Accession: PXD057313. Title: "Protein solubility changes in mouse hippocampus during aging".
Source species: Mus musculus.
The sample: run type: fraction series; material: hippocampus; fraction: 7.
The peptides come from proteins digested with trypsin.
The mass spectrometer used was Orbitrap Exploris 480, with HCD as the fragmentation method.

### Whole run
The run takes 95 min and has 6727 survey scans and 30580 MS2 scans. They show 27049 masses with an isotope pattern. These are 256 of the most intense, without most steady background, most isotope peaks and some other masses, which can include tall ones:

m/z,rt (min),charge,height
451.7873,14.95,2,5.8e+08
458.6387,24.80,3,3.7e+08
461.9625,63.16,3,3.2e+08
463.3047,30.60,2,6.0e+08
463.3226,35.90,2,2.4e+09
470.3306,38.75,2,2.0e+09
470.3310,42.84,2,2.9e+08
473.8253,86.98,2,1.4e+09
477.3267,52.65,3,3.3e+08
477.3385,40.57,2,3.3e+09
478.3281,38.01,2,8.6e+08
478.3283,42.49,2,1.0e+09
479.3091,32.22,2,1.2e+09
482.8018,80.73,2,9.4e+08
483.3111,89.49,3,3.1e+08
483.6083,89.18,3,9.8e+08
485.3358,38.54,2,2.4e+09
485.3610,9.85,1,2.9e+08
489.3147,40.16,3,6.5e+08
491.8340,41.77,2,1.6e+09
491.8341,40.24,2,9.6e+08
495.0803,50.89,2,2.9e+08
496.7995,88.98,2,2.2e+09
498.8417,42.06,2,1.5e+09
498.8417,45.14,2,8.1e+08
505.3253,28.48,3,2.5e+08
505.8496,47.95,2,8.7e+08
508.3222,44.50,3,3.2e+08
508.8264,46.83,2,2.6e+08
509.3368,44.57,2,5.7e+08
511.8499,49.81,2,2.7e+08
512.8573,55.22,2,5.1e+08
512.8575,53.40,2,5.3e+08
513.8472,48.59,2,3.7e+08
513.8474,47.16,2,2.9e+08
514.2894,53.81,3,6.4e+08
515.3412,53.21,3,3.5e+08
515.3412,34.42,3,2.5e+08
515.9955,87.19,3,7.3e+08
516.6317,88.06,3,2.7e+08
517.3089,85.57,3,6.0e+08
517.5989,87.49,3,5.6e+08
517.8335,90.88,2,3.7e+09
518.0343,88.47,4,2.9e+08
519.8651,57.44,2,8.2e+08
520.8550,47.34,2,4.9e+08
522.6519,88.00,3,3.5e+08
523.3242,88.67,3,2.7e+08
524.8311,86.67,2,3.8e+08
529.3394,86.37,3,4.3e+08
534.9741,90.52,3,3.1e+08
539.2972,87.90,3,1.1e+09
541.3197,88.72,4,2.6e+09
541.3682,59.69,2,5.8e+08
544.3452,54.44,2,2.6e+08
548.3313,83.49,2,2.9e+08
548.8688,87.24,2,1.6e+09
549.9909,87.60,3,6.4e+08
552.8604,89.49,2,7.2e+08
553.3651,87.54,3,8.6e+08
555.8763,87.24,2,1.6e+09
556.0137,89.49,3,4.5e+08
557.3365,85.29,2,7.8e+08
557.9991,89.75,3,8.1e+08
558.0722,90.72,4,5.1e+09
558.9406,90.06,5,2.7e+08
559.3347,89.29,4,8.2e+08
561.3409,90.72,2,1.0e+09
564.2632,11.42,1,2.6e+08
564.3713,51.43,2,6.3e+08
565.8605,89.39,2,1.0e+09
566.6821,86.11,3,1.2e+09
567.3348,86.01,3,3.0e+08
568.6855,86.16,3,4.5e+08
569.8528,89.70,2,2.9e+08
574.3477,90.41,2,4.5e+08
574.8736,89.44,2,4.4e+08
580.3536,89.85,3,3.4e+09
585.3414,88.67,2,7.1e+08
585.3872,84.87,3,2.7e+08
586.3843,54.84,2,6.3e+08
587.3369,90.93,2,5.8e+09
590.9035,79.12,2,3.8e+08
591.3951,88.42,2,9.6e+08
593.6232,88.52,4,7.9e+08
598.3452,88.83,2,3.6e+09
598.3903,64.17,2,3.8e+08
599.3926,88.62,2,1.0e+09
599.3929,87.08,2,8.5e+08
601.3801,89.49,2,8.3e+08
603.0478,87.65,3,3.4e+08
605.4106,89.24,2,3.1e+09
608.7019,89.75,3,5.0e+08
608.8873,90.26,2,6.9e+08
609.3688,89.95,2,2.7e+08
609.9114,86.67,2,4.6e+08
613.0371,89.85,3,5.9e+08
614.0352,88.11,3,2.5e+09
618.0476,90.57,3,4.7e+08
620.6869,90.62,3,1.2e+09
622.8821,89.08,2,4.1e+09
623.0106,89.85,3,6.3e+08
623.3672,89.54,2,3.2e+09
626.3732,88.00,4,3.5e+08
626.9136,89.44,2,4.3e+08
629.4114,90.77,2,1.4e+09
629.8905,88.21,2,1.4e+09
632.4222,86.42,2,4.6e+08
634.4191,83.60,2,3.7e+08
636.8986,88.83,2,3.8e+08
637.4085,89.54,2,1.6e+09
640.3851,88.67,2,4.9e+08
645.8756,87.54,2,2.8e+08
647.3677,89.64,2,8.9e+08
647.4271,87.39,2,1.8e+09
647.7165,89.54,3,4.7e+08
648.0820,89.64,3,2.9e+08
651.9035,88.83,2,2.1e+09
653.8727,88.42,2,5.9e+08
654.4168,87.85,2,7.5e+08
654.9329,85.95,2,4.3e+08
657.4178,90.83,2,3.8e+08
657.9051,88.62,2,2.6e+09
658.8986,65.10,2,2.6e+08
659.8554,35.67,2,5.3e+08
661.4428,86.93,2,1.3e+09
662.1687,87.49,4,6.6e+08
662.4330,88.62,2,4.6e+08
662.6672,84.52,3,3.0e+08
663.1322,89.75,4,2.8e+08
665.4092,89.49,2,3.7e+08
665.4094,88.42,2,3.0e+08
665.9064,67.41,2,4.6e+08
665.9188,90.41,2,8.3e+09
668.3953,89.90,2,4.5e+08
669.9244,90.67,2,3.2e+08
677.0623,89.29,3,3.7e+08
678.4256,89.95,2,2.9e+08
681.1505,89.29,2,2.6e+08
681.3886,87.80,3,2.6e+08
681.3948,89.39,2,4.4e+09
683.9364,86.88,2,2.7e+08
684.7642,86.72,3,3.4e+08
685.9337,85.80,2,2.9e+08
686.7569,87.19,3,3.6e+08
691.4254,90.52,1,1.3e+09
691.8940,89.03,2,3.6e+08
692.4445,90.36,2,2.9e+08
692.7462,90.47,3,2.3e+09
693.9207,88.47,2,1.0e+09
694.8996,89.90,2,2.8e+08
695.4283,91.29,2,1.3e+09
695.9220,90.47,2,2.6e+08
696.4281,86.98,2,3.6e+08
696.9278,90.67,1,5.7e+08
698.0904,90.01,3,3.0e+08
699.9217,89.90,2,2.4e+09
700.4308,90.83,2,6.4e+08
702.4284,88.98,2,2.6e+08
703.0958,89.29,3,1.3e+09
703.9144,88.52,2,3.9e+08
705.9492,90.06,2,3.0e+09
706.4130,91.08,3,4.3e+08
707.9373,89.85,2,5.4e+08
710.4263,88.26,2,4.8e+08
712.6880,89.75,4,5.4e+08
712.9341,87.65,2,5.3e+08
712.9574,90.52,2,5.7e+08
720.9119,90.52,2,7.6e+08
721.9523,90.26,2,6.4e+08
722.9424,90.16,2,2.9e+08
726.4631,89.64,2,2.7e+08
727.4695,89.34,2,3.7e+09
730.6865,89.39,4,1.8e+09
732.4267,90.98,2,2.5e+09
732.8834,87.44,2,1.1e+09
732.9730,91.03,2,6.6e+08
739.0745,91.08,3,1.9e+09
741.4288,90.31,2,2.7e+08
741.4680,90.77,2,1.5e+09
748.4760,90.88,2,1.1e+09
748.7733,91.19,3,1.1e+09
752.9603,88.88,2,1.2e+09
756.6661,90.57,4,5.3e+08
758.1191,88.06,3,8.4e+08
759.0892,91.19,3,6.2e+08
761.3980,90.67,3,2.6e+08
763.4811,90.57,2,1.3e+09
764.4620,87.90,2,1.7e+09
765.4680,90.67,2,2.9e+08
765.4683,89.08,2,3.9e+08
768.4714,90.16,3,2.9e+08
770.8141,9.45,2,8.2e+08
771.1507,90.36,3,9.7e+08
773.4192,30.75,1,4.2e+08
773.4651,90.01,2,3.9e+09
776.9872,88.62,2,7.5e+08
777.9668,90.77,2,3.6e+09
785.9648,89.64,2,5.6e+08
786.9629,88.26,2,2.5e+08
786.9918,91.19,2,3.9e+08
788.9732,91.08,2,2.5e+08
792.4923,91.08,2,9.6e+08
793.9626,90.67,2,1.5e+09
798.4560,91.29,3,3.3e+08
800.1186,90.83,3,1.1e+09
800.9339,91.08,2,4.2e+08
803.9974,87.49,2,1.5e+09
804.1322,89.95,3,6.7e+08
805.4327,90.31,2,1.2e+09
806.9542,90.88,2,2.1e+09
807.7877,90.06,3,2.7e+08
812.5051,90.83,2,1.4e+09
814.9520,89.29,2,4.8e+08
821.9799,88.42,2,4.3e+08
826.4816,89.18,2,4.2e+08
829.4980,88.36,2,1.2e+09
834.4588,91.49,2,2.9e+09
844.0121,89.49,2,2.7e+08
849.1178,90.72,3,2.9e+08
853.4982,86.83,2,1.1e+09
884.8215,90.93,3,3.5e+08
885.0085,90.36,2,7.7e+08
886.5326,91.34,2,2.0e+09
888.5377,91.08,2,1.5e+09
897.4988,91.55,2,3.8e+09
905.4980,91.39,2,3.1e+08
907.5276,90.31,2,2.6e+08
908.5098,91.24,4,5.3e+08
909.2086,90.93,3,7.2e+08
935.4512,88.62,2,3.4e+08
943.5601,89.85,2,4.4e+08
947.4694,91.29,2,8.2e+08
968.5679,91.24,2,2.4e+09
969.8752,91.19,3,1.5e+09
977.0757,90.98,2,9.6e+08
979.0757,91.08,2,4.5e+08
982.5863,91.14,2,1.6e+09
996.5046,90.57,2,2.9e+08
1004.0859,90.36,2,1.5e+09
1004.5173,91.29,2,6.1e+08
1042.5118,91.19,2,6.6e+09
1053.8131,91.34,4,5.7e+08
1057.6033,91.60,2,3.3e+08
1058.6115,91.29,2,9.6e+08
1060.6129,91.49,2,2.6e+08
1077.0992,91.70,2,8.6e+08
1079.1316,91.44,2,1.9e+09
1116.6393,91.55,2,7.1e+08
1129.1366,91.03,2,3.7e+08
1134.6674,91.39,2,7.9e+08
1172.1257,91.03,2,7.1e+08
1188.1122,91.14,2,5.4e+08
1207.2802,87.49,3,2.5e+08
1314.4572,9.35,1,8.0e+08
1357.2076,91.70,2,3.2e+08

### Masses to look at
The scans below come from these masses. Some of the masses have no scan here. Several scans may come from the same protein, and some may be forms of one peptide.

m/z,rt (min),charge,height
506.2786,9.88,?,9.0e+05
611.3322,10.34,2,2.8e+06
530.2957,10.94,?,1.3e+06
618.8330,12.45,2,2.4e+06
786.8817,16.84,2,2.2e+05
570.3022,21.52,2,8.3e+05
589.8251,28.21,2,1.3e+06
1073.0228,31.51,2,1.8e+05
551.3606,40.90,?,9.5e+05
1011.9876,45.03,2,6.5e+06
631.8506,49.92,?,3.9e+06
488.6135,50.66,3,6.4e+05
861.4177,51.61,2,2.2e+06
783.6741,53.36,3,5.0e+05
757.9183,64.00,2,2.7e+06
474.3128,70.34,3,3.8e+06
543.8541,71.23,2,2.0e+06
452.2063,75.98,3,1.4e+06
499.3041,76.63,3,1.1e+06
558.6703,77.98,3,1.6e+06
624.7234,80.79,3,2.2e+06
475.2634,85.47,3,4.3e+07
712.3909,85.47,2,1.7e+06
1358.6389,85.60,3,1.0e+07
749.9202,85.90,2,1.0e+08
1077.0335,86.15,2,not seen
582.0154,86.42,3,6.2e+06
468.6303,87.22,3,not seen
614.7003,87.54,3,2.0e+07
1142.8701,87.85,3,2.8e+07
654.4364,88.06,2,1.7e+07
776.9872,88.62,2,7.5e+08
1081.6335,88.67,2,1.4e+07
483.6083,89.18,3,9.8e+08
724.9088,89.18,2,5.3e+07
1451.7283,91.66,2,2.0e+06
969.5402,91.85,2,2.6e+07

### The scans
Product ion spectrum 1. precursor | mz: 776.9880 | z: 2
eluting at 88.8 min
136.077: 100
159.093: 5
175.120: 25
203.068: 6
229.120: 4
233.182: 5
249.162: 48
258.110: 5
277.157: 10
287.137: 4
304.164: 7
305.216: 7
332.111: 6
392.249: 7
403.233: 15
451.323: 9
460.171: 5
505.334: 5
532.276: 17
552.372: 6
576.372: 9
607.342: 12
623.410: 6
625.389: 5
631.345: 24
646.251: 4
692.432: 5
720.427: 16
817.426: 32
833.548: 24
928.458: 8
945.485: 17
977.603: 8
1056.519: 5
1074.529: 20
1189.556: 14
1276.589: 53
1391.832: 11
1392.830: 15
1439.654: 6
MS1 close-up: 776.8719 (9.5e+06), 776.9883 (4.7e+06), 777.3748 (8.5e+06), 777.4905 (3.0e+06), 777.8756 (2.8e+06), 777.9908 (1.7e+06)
Ranking:
1. [+304.2071]-SNTLPLATK[+304.2071] [65%]
2. [+304.2071]-SSQLLPATK[+304.2071] [20%]
The evidence is split between these peptides.
Peak annotations (first sequence):
305.216  tag ion
392.249  b1
451.323  y1
552.372  y2
607.342  b3
623.410  y3
692.432  a4
720.427  b4
833.548  y5

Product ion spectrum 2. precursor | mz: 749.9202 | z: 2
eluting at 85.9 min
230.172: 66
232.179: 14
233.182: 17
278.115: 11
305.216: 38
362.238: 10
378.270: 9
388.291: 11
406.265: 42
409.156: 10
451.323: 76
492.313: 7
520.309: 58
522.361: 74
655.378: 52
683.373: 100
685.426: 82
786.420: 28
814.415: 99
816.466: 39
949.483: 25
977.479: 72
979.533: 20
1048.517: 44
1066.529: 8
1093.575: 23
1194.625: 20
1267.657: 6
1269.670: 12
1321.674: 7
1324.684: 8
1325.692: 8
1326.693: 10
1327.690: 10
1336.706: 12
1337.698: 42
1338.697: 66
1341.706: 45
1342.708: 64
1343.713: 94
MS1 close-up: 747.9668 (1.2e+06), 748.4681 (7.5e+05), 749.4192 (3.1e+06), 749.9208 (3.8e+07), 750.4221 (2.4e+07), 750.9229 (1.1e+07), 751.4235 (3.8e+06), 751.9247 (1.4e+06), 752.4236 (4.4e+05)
Ranking:
1. [+304.2071]-TNYMYAK[+304.2071] [99%]
Peak annotations:
278.115  int NY
305.216  tag ion
378.270  a1
406.265  b1
409.156  int NYM
451.323  y1
492.313  a2
520.309  b2
522.361  y2
655.378  a3
683.373  b3
685.426  y3
786.420  a4
814.415  b4
816.466  y4
949.483  a5
977.479  b5
979.533  y5
1048.517  b6
1093.575  y6

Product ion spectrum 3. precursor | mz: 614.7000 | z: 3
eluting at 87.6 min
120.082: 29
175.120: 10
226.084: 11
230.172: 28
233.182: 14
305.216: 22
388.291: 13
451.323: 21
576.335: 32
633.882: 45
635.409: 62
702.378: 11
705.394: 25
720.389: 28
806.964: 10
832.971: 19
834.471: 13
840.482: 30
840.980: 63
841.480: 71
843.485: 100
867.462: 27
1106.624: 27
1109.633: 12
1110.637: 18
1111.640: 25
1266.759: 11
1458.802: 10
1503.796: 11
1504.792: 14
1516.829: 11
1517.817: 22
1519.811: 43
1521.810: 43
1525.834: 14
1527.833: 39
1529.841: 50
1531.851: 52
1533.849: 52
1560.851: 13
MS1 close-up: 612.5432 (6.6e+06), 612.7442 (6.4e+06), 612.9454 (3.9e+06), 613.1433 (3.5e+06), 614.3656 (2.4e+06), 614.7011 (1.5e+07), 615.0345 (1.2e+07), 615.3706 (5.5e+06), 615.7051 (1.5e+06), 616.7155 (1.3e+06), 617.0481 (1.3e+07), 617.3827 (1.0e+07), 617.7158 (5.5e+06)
Ranking:
1. [+304.2071]-GVDGSFLARPSK[+304.2071] [90%]
Peak annotations:
120.082  immonium F
305.216  tag ion
451.323  y1
576.335  b3
633.882  y9++
635.409  y3
702.378  b5-H2O
720.389  b5
867.462  b6
1266.759  y9

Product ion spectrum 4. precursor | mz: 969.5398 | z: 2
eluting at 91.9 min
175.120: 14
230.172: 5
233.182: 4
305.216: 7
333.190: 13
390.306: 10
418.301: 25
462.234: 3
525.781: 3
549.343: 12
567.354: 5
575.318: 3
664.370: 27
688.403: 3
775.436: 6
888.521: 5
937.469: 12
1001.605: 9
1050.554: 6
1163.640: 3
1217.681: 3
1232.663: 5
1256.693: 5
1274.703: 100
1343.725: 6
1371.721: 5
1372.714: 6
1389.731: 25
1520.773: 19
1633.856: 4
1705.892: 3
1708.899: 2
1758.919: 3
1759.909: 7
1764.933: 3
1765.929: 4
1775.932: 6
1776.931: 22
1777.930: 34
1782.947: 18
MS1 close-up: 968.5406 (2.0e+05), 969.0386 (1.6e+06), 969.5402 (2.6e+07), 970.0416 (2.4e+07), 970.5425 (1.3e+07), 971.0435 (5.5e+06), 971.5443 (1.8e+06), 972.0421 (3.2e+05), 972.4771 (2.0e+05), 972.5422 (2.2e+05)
Ranking:
1. [+304.2071]-LMDGSEILSLLESAR [99%]
Peak annotations:
175.120  y1
305.216  tag ion
333.190  y3
390.306  a1
418.301  b1
462.234  y4
549.343  b2
575.318  y5
664.370  b3
688.403  y6
775.436  y7
888.521  y8
937.469  b6
1001.605  y9
1050.554  b7
1163.640  b8
1217.681  y11
1232.663  b9-H2O
1256.693  y12-H2O
1274.703  y12
1371.721  y13-H2O
1372.714  y13-NH3
1389.731  y13
1520.773  y14

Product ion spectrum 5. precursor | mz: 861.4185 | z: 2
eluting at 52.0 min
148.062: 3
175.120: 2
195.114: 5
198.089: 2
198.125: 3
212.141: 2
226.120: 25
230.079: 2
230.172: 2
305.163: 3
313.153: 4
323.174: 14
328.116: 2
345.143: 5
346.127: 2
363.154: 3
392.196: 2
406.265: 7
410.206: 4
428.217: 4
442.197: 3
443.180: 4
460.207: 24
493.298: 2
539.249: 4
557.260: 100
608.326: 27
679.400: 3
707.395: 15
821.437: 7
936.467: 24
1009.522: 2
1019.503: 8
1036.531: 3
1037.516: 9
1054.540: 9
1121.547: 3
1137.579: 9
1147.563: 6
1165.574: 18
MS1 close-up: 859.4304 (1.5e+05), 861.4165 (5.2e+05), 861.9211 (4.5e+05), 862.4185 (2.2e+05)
Ranking:
1. [+304.2071]-TSDVNDTQPPQSE [99%]
Peak annotations:
148.062  y1
195.114  int PP
198.125  int QP-CO
226.120  int QP
230.079  int ND
313.153  int PQS
323.174  int QPP
345.143  y3-H2O
346.127  y3-NH3
363.154  y3
406.265  b1
410.206  int PPQS
442.197  y4-H2O
443.180  y4-NH3
460.207  y4
493.298  b2
539.249  y5-H2O
557.260  y5
608.326  b3
679.400  a4
707.395  b4
821.437  b5
936.467  b6
1009.522  a7
1019.503  b7-H2O
1037.516  b7
1137.579  a8
1147.563  b8-H2O
1165.574  b8

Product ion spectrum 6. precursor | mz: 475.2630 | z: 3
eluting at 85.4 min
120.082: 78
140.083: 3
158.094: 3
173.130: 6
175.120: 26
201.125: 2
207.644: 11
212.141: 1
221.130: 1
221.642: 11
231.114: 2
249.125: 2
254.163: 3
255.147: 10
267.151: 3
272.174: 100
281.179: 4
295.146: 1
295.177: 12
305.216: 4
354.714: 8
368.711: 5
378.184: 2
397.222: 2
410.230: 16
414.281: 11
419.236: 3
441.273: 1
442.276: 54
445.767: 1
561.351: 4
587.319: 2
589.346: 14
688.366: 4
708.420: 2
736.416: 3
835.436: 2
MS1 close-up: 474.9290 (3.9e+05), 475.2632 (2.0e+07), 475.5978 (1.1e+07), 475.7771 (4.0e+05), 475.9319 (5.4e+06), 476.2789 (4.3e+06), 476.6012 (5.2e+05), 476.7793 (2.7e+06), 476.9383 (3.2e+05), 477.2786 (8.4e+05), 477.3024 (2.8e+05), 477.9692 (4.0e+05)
Ranking:
1. [+304.2071]-HFFTVTDPR [99%]
Peak annotations:
120.082  immonium F
158.094  y1-NH3
173.130  int TV-CO
175.120  y1
201.125  int TV
221.130  int FT-CO
221.642  b1++
231.114  int FT-H2O
249.125  int FT
254.163  y2-H2O
255.147  y2-NH3
267.151  int FF-CO
272.174  y2
295.146  int FF
295.177  b2++
305.216  tag ion
368.711  b3++
410.230  b4-H2O++
414.281  a1
419.236  b4++
442.276  b1
561.351  a2
587.319  y5
589.346  b2
688.366  y6
708.420  a3
736.416  b3
835.436  y7

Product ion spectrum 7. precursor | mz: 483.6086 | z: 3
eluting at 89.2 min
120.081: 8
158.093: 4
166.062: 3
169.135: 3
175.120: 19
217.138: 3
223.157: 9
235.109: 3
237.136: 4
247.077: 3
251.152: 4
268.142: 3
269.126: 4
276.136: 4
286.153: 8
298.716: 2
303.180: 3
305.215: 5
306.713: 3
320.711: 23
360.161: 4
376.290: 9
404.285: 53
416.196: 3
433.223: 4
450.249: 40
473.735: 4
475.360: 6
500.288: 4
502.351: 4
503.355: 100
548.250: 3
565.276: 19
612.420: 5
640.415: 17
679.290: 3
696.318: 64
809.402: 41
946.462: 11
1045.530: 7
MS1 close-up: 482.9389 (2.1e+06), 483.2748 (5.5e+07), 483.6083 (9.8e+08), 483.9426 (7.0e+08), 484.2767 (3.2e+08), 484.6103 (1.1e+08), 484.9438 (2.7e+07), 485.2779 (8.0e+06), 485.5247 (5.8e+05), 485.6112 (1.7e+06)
Ranking:
1. [+304.2071]-VVHIMDFQR [99%]
Peak annotations:
120.081  immonium F
158.093  y1-NH3
175.120  y1
223.157  int HI-CO
237.136  int VH
247.077  int MD
251.152  int HI
276.136  int FQ
286.153  y2-NH3
303.180  y2
305.215  tag ion
320.711  b3++
360.161  int IMD
376.290  a1
404.285  b1
433.223  y3-NH3
450.249  y3
473.735  y7++
475.360  a2
500.288  b6++
503.355  b2
548.250  y4-NH3
565.276  y4
612.420  a3
640.415  b3
679.290  y5-NH3
696.318  y5
809.402  y6
946.462  y7
1045.530  y8

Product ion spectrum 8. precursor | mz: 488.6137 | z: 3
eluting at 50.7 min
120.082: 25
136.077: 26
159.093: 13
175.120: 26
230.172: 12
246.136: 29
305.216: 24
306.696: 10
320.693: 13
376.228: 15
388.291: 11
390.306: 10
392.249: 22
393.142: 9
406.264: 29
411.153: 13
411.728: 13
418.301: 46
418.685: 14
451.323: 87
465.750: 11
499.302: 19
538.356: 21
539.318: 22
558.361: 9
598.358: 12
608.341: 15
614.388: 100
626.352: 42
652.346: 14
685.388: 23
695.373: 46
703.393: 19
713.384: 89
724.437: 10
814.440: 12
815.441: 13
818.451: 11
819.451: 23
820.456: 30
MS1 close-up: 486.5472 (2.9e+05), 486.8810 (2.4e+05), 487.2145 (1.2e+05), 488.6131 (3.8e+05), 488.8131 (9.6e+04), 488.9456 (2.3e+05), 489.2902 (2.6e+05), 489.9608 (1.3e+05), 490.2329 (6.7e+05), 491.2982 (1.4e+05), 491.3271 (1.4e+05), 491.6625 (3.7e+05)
Ranking:
1. [+304.2071]-SFSSHYK[+304.2071] [99%]
Peak annotations:
120.082  immonium F
136.077  immonium Y
305.216  tag ion
376.228  y3++
392.249  b1
451.323  y1
539.318  b2
598.358  a3
608.341  b3-H2O
614.388  y2
626.352  b3
685.388  a4
695.373  b4-H2O
713.384  b4

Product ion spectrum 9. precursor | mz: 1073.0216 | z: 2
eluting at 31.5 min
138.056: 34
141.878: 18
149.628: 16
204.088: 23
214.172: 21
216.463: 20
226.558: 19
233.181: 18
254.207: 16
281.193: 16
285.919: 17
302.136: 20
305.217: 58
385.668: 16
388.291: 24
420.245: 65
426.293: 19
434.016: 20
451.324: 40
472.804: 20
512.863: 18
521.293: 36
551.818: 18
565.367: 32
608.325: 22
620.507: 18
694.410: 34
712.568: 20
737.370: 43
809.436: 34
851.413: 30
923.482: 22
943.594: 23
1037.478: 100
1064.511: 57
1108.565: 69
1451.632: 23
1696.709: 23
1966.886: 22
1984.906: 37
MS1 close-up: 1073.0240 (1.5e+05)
Ranking:
1. [+304.2071]-DTSENADGQNDENK[+304.2071] [99%]
Peak annotations:
305.217  tag ion
420.245  b1
451.324  y1
521.293  b2
565.367  y2
608.325  b3
694.410  y3
737.370  b4
809.436  y4
851.413  b5
923.482  y5
1037.478  b7
1064.511  p-NH3++
1108.565  y7
1451.632  b11

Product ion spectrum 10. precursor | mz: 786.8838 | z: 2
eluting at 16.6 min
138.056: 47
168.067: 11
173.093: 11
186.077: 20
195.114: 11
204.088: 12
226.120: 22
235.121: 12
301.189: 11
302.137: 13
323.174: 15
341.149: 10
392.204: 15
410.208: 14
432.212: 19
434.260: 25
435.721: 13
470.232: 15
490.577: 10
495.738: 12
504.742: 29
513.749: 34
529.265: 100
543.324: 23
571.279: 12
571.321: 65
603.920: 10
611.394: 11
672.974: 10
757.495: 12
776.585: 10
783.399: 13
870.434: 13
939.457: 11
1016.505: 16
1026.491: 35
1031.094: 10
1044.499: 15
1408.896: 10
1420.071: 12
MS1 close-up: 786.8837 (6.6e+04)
Ranking:
1. [+304.2071]-EHPDSSSPPQST [99%]
Peak annotations:
195.114  int PP
226.120  int PQ
235.121  int HP
323.174  int PPQ
410.208  int SPPQ
432.212  y4
434.260  b1
470.232  b6-H2O++
513.749  b7-H2O++
529.265  y5
543.324  a2
571.279  b8++
571.321  b2
783.399  b4
870.434  b5
939.457  b6-H2O
1016.505  a7
1026.491  b7-H2O
1044.499  b7

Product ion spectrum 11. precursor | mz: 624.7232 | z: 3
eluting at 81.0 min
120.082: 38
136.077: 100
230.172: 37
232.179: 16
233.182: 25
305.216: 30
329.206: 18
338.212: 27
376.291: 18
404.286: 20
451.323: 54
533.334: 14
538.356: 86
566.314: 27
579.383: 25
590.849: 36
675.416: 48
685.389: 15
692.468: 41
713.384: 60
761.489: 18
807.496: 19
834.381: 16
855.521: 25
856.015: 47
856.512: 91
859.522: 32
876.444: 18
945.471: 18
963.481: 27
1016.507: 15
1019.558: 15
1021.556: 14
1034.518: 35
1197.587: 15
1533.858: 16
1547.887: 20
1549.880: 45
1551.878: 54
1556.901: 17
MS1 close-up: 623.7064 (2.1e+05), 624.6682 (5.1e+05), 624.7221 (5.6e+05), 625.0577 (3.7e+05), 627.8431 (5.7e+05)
Ranking:
1. [+304.2071]-VNK[+304.2071]DDIQK[+304.2071] [99%]
Peak annotations:
305.216  tag ion
376.291  a1
404.286  b1
451.323  y1
533.334  b4++
579.383  y2
590.849  b5++
692.468  y3
807.496  y4

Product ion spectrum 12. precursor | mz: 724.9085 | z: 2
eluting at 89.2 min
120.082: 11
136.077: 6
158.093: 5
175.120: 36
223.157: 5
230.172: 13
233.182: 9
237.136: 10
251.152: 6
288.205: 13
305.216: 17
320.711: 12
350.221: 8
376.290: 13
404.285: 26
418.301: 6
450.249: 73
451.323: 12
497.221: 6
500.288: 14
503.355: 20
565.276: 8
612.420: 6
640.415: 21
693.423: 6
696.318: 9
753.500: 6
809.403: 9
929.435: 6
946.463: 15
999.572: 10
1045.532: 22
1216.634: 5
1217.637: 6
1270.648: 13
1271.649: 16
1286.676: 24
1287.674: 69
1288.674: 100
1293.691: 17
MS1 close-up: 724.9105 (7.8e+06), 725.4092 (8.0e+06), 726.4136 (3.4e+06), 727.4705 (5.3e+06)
Same neutral mass as scan 7, in a different charge state and at about the same time. Shared peaks include scan 7's b6++, y1, y3, y4, y5, y6, y7 and y8.
Ranking:
1. [+304.2071]-VVHIMDFQR [99%]
Peak annotations:
120.082  immonium F
158.093  y1-NH3
175.120  y1
223.157  int HI-CO
237.136  int VH
251.152  int HI
305.216  tag ion
350.221  int VHI
376.290  a1
404.285  b1
450.249  y3
497.221  int HIMD
500.288  b6++
503.355  b2
565.276  y4
612.420  a3
640.415  b3
696.318  y5
753.500  b4
809.403  y6
929.435  y7-NH3
946.463  y7
999.572  b6
1045.532  y8

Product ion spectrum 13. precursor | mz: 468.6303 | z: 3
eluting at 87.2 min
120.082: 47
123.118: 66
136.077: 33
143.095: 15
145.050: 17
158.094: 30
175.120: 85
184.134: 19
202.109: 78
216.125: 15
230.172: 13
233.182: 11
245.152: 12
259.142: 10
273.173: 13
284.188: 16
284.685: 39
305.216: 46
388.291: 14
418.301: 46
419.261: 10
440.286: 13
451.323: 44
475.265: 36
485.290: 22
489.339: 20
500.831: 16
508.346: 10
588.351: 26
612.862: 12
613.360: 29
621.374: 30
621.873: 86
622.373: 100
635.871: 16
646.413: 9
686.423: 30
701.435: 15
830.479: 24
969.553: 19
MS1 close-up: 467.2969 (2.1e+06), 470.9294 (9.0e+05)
Ranking:
1. [+304.2071]-IRELIAQTR [99%]
Peak annotations:
158.094  y1-NH3
175.120  y1
259.142  y2-NH3
305.216  tag ion
418.301  b1
475.265  y4
500.831  b6++
588.351  y5
686.423  b3-NH3
701.435  y6
830.479  y7
969.553  y8-NH3

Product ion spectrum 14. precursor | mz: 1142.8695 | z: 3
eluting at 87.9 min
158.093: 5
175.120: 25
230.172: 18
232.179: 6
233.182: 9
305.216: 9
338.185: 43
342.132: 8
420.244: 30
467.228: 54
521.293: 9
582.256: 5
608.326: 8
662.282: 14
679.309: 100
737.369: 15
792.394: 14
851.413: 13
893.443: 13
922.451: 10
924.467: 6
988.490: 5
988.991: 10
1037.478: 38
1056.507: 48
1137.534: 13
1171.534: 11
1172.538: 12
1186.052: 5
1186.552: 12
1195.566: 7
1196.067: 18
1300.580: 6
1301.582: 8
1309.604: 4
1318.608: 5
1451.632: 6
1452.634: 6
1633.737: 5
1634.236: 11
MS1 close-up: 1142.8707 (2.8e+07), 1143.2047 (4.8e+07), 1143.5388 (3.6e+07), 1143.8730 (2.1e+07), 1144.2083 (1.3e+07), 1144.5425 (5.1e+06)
Relative to scan 9, this peptide measures about 1281.56 Da heavier. Recurring here: that scan's b1, b2, b3, b4, b5, b7 and b11.
Ranking:
1. [+304.2071]-DTSENADGQNDENK[+304.2071]EDYTIPDEYR [99%]
Peak annotations:
158.093  y1-NH3
175.120  y1
305.216  tag ion
338.185  y2
342.132  int PDE
420.244  b1
467.228  y3
521.293  b2
582.256  y4
608.326  b3
662.282  y5-NH3
679.309  y5
737.369  b4
792.394  y6
851.413  b5
893.443  y7
922.451  b6
988.490  y13++
988.991  y13++ M+1
1037.478  b7
1056.507  y8
1171.534  y9
1172.538  y9 M+1
1186.052  b16++
1186.552  y17-H2O++
1195.566  y17++
1196.067  y17++ M+1
1300.580  y10
1301.582  y10 M+1
1309.604  b18-NH3++
1451.632  b11
1452.634  b11 M+1

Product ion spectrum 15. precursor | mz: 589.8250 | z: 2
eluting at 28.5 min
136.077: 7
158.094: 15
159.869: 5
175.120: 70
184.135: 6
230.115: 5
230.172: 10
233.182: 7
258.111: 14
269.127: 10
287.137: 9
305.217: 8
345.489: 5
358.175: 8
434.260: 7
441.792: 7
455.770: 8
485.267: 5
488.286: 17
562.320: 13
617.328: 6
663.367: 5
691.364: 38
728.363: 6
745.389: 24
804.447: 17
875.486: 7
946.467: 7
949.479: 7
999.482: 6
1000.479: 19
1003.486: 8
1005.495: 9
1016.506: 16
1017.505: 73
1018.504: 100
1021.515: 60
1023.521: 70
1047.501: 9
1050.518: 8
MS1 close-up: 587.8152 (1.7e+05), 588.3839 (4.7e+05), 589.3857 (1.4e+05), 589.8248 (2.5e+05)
Ranking:
1. [+304.2071]-EQELAER [99%]
Peak annotations:
158.094  y1-NH3
175.120  y1
287.137  y2-NH3
305.217  tag ion
358.175  y3-NH3
434.260  b1
488.286  y4
562.320  b2
617.328  y5
663.367  a3
691.364  b3
728.363  y6-NH3
745.389  y6
804.447  b4
875.486  b5

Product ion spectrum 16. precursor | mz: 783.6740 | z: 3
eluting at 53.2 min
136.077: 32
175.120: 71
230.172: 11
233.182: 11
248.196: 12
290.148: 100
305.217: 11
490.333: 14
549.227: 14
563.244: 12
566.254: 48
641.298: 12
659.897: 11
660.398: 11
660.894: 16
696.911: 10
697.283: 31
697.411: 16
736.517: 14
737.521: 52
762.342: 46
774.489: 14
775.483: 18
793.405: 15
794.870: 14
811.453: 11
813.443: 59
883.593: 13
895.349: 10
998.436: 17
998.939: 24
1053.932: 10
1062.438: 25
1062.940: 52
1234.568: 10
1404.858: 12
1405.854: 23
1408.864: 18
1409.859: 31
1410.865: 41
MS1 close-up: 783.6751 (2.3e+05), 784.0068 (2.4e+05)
Ranking:
1. [+304.2071]-SQESGYYDRM[+15.9949]DYEDDR [90%]
Peak annotations:
136.077  immonium Y
175.120  y1
290.148  y2
305.217  tag ion
549.227  y8-H2O++
697.283  y5
762.342  p-CH4SO+++
793.405  b5
895.349  y7-CH4SO
1234.568  b8

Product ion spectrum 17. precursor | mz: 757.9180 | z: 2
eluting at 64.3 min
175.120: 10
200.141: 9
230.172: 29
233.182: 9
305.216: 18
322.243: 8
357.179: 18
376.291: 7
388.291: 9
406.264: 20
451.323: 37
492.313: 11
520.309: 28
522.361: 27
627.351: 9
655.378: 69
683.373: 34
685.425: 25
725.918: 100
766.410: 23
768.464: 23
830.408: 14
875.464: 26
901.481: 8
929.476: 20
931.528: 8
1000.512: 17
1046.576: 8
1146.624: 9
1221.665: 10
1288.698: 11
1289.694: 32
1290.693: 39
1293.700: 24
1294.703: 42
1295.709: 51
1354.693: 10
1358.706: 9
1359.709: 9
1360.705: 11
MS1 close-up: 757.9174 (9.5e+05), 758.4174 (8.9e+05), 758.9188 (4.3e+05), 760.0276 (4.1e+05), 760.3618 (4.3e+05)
Against scan 2, this peptide measures about 16.00 Da heavier. The peaks in common include that scan's b1, b2, b3, y1, y2 and y3. Shifted by that mass: that scan's b4 to 830.408.
Ranking:
1. [+304.2071]-TNYM[+15.9949]YAK[+304.2071] [99%]
Peak annotations:
305.216  tag ion
406.264  b1
451.323  y1
492.313  a2
520.309  b2
522.361  y2
655.378  a3
683.373  b3
685.425  y3
725.918  p-CH4SO++
766.410  b4-CH4SO
768.464  y4-CH4SO
830.408  b4
929.476  b5-CH4SO
931.528  y5-CH4SO
1000.512  b6-CH4SO

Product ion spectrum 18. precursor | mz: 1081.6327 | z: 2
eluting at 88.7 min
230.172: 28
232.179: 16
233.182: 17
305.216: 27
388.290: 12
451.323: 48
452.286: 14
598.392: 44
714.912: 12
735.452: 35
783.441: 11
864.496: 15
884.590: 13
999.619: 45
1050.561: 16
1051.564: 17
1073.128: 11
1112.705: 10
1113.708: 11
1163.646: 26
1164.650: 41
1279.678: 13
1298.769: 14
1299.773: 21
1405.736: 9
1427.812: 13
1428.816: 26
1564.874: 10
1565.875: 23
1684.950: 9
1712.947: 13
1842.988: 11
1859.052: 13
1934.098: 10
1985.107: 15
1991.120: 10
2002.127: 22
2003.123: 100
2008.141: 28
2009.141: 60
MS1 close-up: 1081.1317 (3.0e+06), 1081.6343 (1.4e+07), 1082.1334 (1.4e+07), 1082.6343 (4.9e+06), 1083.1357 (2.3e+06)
Ranking:
1. [+304.2071]-FK[+304.2071]DLGEEHFK[+304.2071] [99%]
Peak annotations:
305.216  tag ion
451.323  y1
452.286  b1
598.392  y2
735.452  y3
864.496  y4
884.590  b2
999.619  b3
1050.561  y6
1051.564  y6 M+1
1073.128  p-NH3++
1112.705  b4
1113.708  b4 M+1
1163.646  y7
1298.769  b6
1299.773  b6 M+1
1427.812  b7
1564.874  b8

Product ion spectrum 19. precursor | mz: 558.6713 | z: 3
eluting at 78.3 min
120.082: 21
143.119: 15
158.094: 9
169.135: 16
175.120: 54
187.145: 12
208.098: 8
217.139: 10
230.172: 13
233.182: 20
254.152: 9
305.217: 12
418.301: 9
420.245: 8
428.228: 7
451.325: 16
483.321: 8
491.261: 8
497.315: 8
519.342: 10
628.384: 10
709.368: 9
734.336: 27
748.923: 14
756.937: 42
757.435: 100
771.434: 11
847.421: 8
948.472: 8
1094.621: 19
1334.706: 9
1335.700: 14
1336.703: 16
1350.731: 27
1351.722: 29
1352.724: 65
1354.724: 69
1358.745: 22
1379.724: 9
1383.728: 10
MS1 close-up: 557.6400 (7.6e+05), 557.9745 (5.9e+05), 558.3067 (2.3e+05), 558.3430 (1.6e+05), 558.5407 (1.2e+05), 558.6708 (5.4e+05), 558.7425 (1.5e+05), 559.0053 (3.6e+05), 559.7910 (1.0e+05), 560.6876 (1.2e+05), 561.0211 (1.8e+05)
Ranking:
1. [+304.2071]-DK[+304.2071]LAFTQSR [90%]
Peak annotations:
120.082  immonium F
158.094  y1-NH3
175.120  y1
305.217  tag ion
420.245  b1
483.321  b3++
491.261  y4
709.368  y6

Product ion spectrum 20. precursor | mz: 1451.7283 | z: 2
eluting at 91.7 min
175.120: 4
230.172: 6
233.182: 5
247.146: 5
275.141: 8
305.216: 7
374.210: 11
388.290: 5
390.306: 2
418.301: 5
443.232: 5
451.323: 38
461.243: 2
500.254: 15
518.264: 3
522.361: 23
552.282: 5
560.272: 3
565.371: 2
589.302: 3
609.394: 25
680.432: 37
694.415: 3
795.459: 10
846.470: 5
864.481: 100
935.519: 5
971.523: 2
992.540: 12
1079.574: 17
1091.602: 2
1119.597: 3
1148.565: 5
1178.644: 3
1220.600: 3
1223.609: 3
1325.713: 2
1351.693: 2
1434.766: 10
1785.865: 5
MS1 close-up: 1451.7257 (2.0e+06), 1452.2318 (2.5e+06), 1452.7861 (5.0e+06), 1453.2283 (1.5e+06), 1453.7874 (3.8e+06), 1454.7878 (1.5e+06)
Ranking:
1. [+304.2071]-LFEYGGFPPESNYLFLGDYVDR [90%]
Peak annotations:
175.120  y1
305.216  tag ion
390.306  a1
418.301  b1
552.282  y4
565.371  b2
694.415  b3
971.523  b6

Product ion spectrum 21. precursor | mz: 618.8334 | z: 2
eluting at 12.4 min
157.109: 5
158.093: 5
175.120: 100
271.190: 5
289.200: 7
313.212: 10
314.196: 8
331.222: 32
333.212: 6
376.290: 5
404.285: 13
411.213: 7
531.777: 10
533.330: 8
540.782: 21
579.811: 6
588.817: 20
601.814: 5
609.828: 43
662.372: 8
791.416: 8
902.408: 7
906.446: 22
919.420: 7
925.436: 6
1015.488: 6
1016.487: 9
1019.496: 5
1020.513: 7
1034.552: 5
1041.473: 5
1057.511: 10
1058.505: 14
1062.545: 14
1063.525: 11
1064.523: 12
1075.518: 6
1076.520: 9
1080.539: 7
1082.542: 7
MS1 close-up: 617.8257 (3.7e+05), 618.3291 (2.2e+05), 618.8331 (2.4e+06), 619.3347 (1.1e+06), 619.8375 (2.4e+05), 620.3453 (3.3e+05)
Ranking:
1. [+304.2071]-VEEEDRR [99%]
Peak annotations:
157.109  y1-H2O
158.093  y1-NH3
175.120  y1
313.212  y2-H2O
314.196  y2-NH3
331.222  y2
376.290  a1
404.285  b1
531.777  b6++
533.330  b2
609.828  p-H2O++
662.372  b3
791.416  b4
906.446  b5
1034.552  a6
1062.545  b6

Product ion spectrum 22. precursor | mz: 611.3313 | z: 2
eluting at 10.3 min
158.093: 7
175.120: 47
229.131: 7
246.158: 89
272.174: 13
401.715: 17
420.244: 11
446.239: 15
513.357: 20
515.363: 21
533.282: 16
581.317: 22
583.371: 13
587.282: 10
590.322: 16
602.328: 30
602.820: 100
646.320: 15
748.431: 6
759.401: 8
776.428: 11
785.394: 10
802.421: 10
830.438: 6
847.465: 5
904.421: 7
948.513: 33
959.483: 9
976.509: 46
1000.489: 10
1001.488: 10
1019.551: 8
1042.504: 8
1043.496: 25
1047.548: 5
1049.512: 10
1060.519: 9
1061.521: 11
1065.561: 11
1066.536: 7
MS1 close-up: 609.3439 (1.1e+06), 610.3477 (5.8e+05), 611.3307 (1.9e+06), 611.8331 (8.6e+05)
Ranking:
1. [+304.2071]-DRAEAEAR [99%]
Peak annotations:
158.093  y1-NH3
175.120  y1
229.131  y2-NH3
246.158  y2
401.715  y7++
420.244  b1
446.239  y4
602.328  p-H2O++
602.820  p-NH3++
646.320  y6
748.431  a4
759.401  b4-NH3
776.428  b4
785.394  y7-NH3
802.421  y7
830.438  b5-NH3
847.465  b5
948.513  a6
959.483  b6-NH3
976.509  b6
1019.551  a7
1047.548  b7

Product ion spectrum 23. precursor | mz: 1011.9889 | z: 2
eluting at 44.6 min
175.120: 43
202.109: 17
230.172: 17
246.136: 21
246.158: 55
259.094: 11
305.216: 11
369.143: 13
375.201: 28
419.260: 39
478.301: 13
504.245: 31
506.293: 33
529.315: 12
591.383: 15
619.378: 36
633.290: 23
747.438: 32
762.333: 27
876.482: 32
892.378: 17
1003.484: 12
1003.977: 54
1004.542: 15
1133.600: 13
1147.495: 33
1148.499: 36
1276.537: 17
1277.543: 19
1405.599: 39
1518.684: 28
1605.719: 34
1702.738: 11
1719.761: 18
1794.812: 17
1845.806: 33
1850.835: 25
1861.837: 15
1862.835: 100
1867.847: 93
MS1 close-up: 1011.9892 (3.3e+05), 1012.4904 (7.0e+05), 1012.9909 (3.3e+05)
Ranking:
1. [+304.2071]-NSLQEQQEEEEEAR [99%]
Peak annotations:
175.120  y1
246.158  y2
259.094  int EE
305.216  tag ion
375.201  y3
419.260  b1
478.301  a2
504.245  y4
506.293  b2
591.383  a3
619.378  b3
633.290  y5
747.438  b4
762.333  y6
876.482  b5
1003.484  p-NH3++
1004.542  b6
1147.495  y9
1148.499  y9 M+1
1276.537  y10
1277.543  y10 M+1

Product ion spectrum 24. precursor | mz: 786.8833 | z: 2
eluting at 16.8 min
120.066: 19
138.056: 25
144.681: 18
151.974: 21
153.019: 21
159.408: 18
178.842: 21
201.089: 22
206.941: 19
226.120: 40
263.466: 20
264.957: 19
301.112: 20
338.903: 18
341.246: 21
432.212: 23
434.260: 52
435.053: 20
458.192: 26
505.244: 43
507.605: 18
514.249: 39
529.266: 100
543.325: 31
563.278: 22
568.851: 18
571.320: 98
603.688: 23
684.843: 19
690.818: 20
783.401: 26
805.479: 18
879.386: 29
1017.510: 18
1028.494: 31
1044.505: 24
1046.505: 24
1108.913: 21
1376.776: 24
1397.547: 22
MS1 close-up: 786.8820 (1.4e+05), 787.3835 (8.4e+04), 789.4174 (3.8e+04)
Same precursor as scan 10 and at about the same time. Shared peaks include that scan's b1, b2, b4, b7, y4 and y5.
Ranking:
1. [+304.2071]-EHPDSSSPPQST [99%]
Peak annotations:
120.066  y1
432.212  y4
434.260  b1
529.266  y5
543.325  a2
571.320  b2
783.401  b4
1044.505  b7

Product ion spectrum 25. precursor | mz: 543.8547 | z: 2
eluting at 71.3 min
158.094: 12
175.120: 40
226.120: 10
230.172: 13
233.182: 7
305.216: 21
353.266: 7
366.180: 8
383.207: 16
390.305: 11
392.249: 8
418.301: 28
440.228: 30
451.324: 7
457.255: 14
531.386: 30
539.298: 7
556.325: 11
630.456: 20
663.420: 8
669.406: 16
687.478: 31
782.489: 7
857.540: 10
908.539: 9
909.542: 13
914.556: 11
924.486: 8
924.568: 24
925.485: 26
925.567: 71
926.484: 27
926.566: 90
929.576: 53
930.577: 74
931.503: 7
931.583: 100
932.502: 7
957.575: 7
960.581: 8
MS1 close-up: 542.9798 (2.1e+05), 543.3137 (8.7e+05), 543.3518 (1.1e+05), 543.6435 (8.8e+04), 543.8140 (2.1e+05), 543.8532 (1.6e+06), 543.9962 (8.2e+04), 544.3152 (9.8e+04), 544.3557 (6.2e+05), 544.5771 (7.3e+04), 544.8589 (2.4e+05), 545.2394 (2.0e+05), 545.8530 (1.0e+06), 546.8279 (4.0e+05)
Ranking:
1. [+304.2071]-ILVGPQR [99%]
Peak annotations:
158.094  y1-NH3
175.120  y1
305.216  tag ion
383.207  y3-NH3
390.305  a1
418.301  b1
440.228  y4-NH3
457.255  y4
531.386  b2
539.298  y5-NH3
556.325  y5
630.456  b3
669.406  y6
687.478  b4

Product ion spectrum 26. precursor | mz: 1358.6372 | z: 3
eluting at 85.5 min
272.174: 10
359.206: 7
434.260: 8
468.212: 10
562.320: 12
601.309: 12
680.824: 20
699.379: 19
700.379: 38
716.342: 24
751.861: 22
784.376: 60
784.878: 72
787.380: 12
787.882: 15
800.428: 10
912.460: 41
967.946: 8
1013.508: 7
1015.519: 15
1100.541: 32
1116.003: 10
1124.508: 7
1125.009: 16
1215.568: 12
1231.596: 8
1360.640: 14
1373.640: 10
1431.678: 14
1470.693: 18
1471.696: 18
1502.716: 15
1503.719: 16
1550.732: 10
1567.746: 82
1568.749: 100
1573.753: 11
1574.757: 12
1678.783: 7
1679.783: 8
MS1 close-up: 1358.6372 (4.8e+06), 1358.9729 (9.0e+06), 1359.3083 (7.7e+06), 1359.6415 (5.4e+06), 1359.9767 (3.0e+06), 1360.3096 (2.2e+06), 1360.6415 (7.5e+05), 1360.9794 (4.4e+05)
Ranking:
1. [+304.2071]-EGAHTSGASEEAAAGSSESGSTLQPPSADSTPDVNQSPR [99%]
Peak annotations:
272.174  y2
359.206  y3
434.260  b1
468.212  int PPSAD
562.320  b3
601.309  y5
680.824  b11++
699.379  b4
700.379  y6
716.342  b12++
751.861  b13++
784.376  y15++
784.878  y15++ M+1
787.380  b14++
787.882  b14++ M+1
800.428  b5
912.460  y8
1013.508  y9
1015.519  b8
1100.541  y10
1124.508  b22-H2O++
1125.009  b22-H2O++ M+1
1215.568  y11
1231.596  b10
1360.640  b11
1373.640  y13
1431.678  b12
1470.693  y14
1471.696  y14 M+1
1502.716  b13
1503.719  b13 M+1
1550.732  y15-NH3
1567.746  y15
1568.749  y15 M+1
1573.753  b14
1574.757  b14 M+1
1678.783  y16-NH3
1679.783  y16-NH3 M+1

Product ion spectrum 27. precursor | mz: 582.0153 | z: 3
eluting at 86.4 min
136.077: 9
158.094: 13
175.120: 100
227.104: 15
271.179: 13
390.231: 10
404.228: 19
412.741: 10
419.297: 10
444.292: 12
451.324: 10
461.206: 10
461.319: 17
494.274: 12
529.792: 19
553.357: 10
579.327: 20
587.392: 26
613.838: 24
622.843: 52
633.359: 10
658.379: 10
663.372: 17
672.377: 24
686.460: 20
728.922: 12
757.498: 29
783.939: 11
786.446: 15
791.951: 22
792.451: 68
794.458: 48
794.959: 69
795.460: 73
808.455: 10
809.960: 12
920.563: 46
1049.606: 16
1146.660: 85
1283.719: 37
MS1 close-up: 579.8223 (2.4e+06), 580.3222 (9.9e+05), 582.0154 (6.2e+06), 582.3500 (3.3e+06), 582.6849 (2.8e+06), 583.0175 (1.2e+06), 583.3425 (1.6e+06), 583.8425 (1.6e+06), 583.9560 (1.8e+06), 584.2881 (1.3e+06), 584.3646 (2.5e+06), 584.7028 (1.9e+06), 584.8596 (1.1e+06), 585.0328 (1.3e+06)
Ranking:
1. [+304.2071]-RHPEYAVSVLLR [99%]
Peak annotations:
136.077  immonium Y
158.094  y1-NH3
175.120  y1
227.104  int PE
271.179  y2-NH3
404.228  b4-NH3++
412.741  b4++
461.206  int PEYA
461.319  b1
494.274  b5++
529.792  b6++
579.327  b7++
587.392  y5
613.838  b8-H2O++
622.843  b8++
633.359  y11-H2O++
663.372  b9-H2O++
672.377  b9++
686.460  y6
728.922  b10++
757.498  y7
920.563  y8
1049.606  y9
1146.660  y10
1283.719  y11

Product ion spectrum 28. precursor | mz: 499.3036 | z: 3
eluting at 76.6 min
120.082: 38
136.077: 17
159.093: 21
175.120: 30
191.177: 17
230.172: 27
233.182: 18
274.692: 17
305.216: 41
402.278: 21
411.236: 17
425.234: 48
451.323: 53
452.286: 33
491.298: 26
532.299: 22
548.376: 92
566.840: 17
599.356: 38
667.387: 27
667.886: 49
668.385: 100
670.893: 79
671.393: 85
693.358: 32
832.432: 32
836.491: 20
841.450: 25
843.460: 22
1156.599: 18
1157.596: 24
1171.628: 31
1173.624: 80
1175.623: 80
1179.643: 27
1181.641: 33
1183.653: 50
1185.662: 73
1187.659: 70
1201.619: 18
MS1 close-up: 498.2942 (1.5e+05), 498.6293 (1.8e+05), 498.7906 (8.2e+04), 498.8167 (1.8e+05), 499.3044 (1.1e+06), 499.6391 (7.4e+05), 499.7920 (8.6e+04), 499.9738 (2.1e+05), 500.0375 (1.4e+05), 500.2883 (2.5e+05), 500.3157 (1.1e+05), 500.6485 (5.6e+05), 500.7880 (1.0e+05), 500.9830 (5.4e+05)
Ranking:
1. [+304.2071]-WSDRVPK[+304.2071] [98%]
Peak annotations:
159.093  immonium W
274.692  y2++
305.216  tag ion
402.278  y4++
425.234  b4++
451.323  y1
491.298  b1
548.376  y2
693.358  b3
832.432  b4-NH3

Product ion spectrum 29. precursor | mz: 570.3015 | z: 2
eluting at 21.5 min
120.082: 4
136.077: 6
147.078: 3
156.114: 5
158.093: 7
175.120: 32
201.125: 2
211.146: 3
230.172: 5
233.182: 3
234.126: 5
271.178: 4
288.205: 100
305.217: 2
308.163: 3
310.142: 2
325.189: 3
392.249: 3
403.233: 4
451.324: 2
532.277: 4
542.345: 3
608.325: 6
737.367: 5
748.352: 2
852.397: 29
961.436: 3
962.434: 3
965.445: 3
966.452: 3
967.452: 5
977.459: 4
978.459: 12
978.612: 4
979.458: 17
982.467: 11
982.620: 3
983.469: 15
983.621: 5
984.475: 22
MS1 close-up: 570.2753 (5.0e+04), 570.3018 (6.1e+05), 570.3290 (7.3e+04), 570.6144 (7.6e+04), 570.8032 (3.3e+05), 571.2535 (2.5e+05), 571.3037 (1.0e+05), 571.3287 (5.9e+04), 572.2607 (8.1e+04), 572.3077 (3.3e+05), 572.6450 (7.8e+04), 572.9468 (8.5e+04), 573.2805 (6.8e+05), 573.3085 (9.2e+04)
Ranking:
1. [+304.2071]-SSEEDLR [85%]
2. [+304.2071]-SSEEDIR [10%]
The I/L forms fit the peaks equally well.
Peak annotations (first sequence):
158.093  y1-NH3
175.120  y1
271.178  y2-NH3
288.205  y2
305.217  tag ion
392.249  b1
403.233  y3
532.277  y4
608.325  b3
737.367  b4
748.352  y6
852.397  b5

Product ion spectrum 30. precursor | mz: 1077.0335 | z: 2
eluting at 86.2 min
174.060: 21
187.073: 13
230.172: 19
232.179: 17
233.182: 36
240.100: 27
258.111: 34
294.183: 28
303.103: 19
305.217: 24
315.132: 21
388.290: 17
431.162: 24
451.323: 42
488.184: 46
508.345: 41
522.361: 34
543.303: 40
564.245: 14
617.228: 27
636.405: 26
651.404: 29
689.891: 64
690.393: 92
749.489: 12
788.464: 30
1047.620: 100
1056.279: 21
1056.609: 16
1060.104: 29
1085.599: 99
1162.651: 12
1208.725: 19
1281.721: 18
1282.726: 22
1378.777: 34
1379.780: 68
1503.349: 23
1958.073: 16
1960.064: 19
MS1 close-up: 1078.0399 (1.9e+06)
Ranking:
1. [+42.0106]-MEQGEASPPVPAEHEAK[+304.2071] [99%]
Peak annotations:
174.060  b1
240.100  int GEA-H2O
258.111  int GEA
294.183  int PPV
303.103  b2
305.217  tag ion
315.132  int EQG
431.162  b3
451.323  y1
488.184  b4
522.361  y2
564.245  int PAEHE
617.228  b5
651.404  y3
689.891  y10++
690.393  y10++ M+1
788.464  y4
1085.599  y7
1281.721  y9
1282.726  y9 M+1
1378.777  y10

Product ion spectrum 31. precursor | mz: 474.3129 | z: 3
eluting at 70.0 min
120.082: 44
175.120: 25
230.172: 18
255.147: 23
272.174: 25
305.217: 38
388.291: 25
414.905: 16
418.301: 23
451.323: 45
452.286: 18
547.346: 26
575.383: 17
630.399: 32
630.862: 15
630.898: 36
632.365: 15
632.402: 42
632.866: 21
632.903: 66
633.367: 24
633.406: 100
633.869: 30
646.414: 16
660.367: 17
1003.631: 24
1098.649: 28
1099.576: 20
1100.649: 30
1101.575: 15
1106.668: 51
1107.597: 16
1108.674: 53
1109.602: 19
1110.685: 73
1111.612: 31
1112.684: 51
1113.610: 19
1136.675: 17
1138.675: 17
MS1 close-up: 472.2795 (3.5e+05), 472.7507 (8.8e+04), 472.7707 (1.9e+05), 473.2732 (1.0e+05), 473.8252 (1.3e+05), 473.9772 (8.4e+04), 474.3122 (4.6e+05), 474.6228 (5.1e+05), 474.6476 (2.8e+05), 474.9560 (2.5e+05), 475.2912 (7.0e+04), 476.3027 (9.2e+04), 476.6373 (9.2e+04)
Ranking:
1. [+304.2071]-LEVAK[+304.2071]PR [90%]
Peak annotations:
175.120  y1
255.147  y2-NH3
272.174  y2
305.217  tag ion
418.301  b1
547.346  b2
575.383  b5++
646.414  b3
1003.631  y6

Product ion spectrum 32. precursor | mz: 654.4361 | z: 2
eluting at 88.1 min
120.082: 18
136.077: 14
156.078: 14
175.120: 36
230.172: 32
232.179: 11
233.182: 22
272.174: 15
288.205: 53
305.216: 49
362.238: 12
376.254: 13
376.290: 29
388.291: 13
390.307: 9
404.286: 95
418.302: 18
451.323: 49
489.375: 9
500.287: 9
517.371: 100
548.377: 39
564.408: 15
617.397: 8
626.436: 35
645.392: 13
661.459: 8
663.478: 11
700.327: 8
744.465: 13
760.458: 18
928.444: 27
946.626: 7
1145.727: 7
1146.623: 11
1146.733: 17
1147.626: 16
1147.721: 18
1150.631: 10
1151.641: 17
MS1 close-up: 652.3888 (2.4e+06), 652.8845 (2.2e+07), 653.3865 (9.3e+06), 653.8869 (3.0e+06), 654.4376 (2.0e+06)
Ranking:
1. [+304.2071]-GPSVVLK[+304.2071] [90%]
Peak annotations:
305.216  tag ion
362.238  b1
451.323  y1
564.408  y2
617.397  a4
645.392  b4
663.478  y3
744.465  b5
946.626  y6

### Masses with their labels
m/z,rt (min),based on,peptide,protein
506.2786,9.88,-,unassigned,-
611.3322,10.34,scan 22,[+304.2071]-DRAEAEAR,Myh10 (or a close relative)
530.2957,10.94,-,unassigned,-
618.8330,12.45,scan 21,[+304.2071]-VEEEDRR,Epb41l3
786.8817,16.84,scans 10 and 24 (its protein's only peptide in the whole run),[+304.2071]-EHPDSSSPPQST,Secisbp2l (rests on one peptide)
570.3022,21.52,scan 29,[+304.2071]-SSEEDLR,Madd (or a close relative)
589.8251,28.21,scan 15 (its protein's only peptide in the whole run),[+304.2071]-EQELAER,Map3k9 (or a close relative) (rests on one peptide)
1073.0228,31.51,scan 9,[+304.2071]-DTSENADGQNDENK[+304.2071],Matr3
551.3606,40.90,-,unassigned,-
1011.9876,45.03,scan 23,[+304.2071]-NSLQEQQEEEEEAR,Myh10
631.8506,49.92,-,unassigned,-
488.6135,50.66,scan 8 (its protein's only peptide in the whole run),[+304.2071]-SFSSHYK[+304.2071],Ccser1 (rests on one peptide)
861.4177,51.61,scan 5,[+304.2071]-TSDVNDTQPPQSE,Myh10
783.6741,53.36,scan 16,[+304.2071]-SQESGYYDRM[+15.9949]DYEDDR,Matr3
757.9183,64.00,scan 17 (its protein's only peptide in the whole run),[+304.2071]-TNYM[+15.9949]YAK[+304.2071],Nptx1 (rests on one peptide)
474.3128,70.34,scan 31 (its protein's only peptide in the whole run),[+304.2071]-LEVAK[+304.2071]PR,Zfand1 (rests on one peptide)
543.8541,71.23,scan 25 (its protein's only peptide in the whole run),[+304.2071]-ILVGPQR,Fgfr3 (rests on one peptide)
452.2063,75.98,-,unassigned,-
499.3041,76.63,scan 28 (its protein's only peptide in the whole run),[+304.2071]-WSDRVPK[+304.2071],Sez6l2 (rests on one peptide)
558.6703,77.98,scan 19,[+304.2071]-DK[+304.2071]LAFTQSR,Lama4
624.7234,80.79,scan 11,[+304.2071]-VNK[+304.2071]DDIQK[+304.2071],Myh10 (or a close relative)
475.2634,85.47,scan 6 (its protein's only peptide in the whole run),[+304.2071]-HFFTVTDPR,Sfxn1 (or a close relative) (rests on one peptide)
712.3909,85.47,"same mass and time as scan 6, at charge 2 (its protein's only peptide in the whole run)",[+304.2071]-HFFTVTDPR,Sfxn1 (or a close relative) (rests on one peptide)
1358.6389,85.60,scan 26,[+304.2071]-EGAHTSGASEEAAAGSSESGSTLQPPSADSTPDVNQSPR,Madd
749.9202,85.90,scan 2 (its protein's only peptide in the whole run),[+304.2071]-TNYMYAK[+304.2071],Nptx1 (rests on one peptide)
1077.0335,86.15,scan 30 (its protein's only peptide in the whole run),[+42.0106]-MEQGEASPPVPAEHEAK[+304.2071],Arhgef10 (rests on one peptide)
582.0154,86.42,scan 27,[+304.2071]-RHPEYAVSVLLR,"ALB of Bos taurus, a contaminant"
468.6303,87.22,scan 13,[+304.2071]-IRELIAQTR,Lama4
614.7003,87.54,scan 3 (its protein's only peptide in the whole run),[+304.2071]-GVDGSFLARPSK[+304.2071],Ptpn11 (rests on one peptide)
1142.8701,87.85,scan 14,[+304.2071]-DTSENADGQNDENK[+304.2071]EDYTIPDEYR,Matr3
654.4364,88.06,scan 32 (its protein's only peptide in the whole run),[+304.2071]-GPSVVLK[+304.2071],Col6a3 (rests on one peptide)
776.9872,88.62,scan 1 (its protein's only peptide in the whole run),[+304.2071]-SNTLPLATK[+304.2071] (uncertain),"Pwp2, if the peptide is right (rests on one peptide)"
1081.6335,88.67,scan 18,[+304.2071]-FK[+304.2071]DLGEEHFK[+304.2071],"ALB of Bos taurus, a contaminant"
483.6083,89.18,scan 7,[+304.2071]-VVHIMDFQR,Matr3
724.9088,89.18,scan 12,[+304.2071]-VVHIMDFQR,Matr3
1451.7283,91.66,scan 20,[+304.2071]-LFEYGGFPPESNYLFLGDYVDR,Ppp1ca (or a close relative)
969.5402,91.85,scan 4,[+304.2071]-LMDGSEILSLLESAR,Epb41l3

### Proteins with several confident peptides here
- Scans 4 and 21: 2 peptides of Band 4.1-like protein 3 (Epb41l3, Q9WV92). These scans cover residues 505-511 and 631-645 of its 929 residues.
- Scans 5, 11, 22 and 23: 4 peptides of Myosin-10 (Myh10, Q61879). These scans cover residues 71-78, 1346-1359, 1472-1479 and 1964-1976 of its 1976 residues. 2 of the peptides could also come from a close relative.
- Scans 7, 9, 12, 14 and 16: 4 peptides of Matrin-3 (Matr3, Q8K310). These scans cover residues 208-223, 399-407 and 756-779 of its 846 residues.
- Scans 13 and 19: 2 peptides of Laminin subunit alpha-4 (Lama4, P97927). These scans cover residues 811-819 and 1033-1041 of its 1816 residues.
- Scans 18 and 27: 2 peptides of Albumin (ALB, P02769, Bos taurus), a common contaminant. These scans cover residues 35-44 and 360-371 of its 607 residues.
- Scans 26 and 29: 2 peptides of MAP kinase-activating death domain protein (Madd, A2AGQ4). These scans cover residues 119-157 and 1618-1624 of its 1632 residues. 1 of the peptides could also come from a close relative.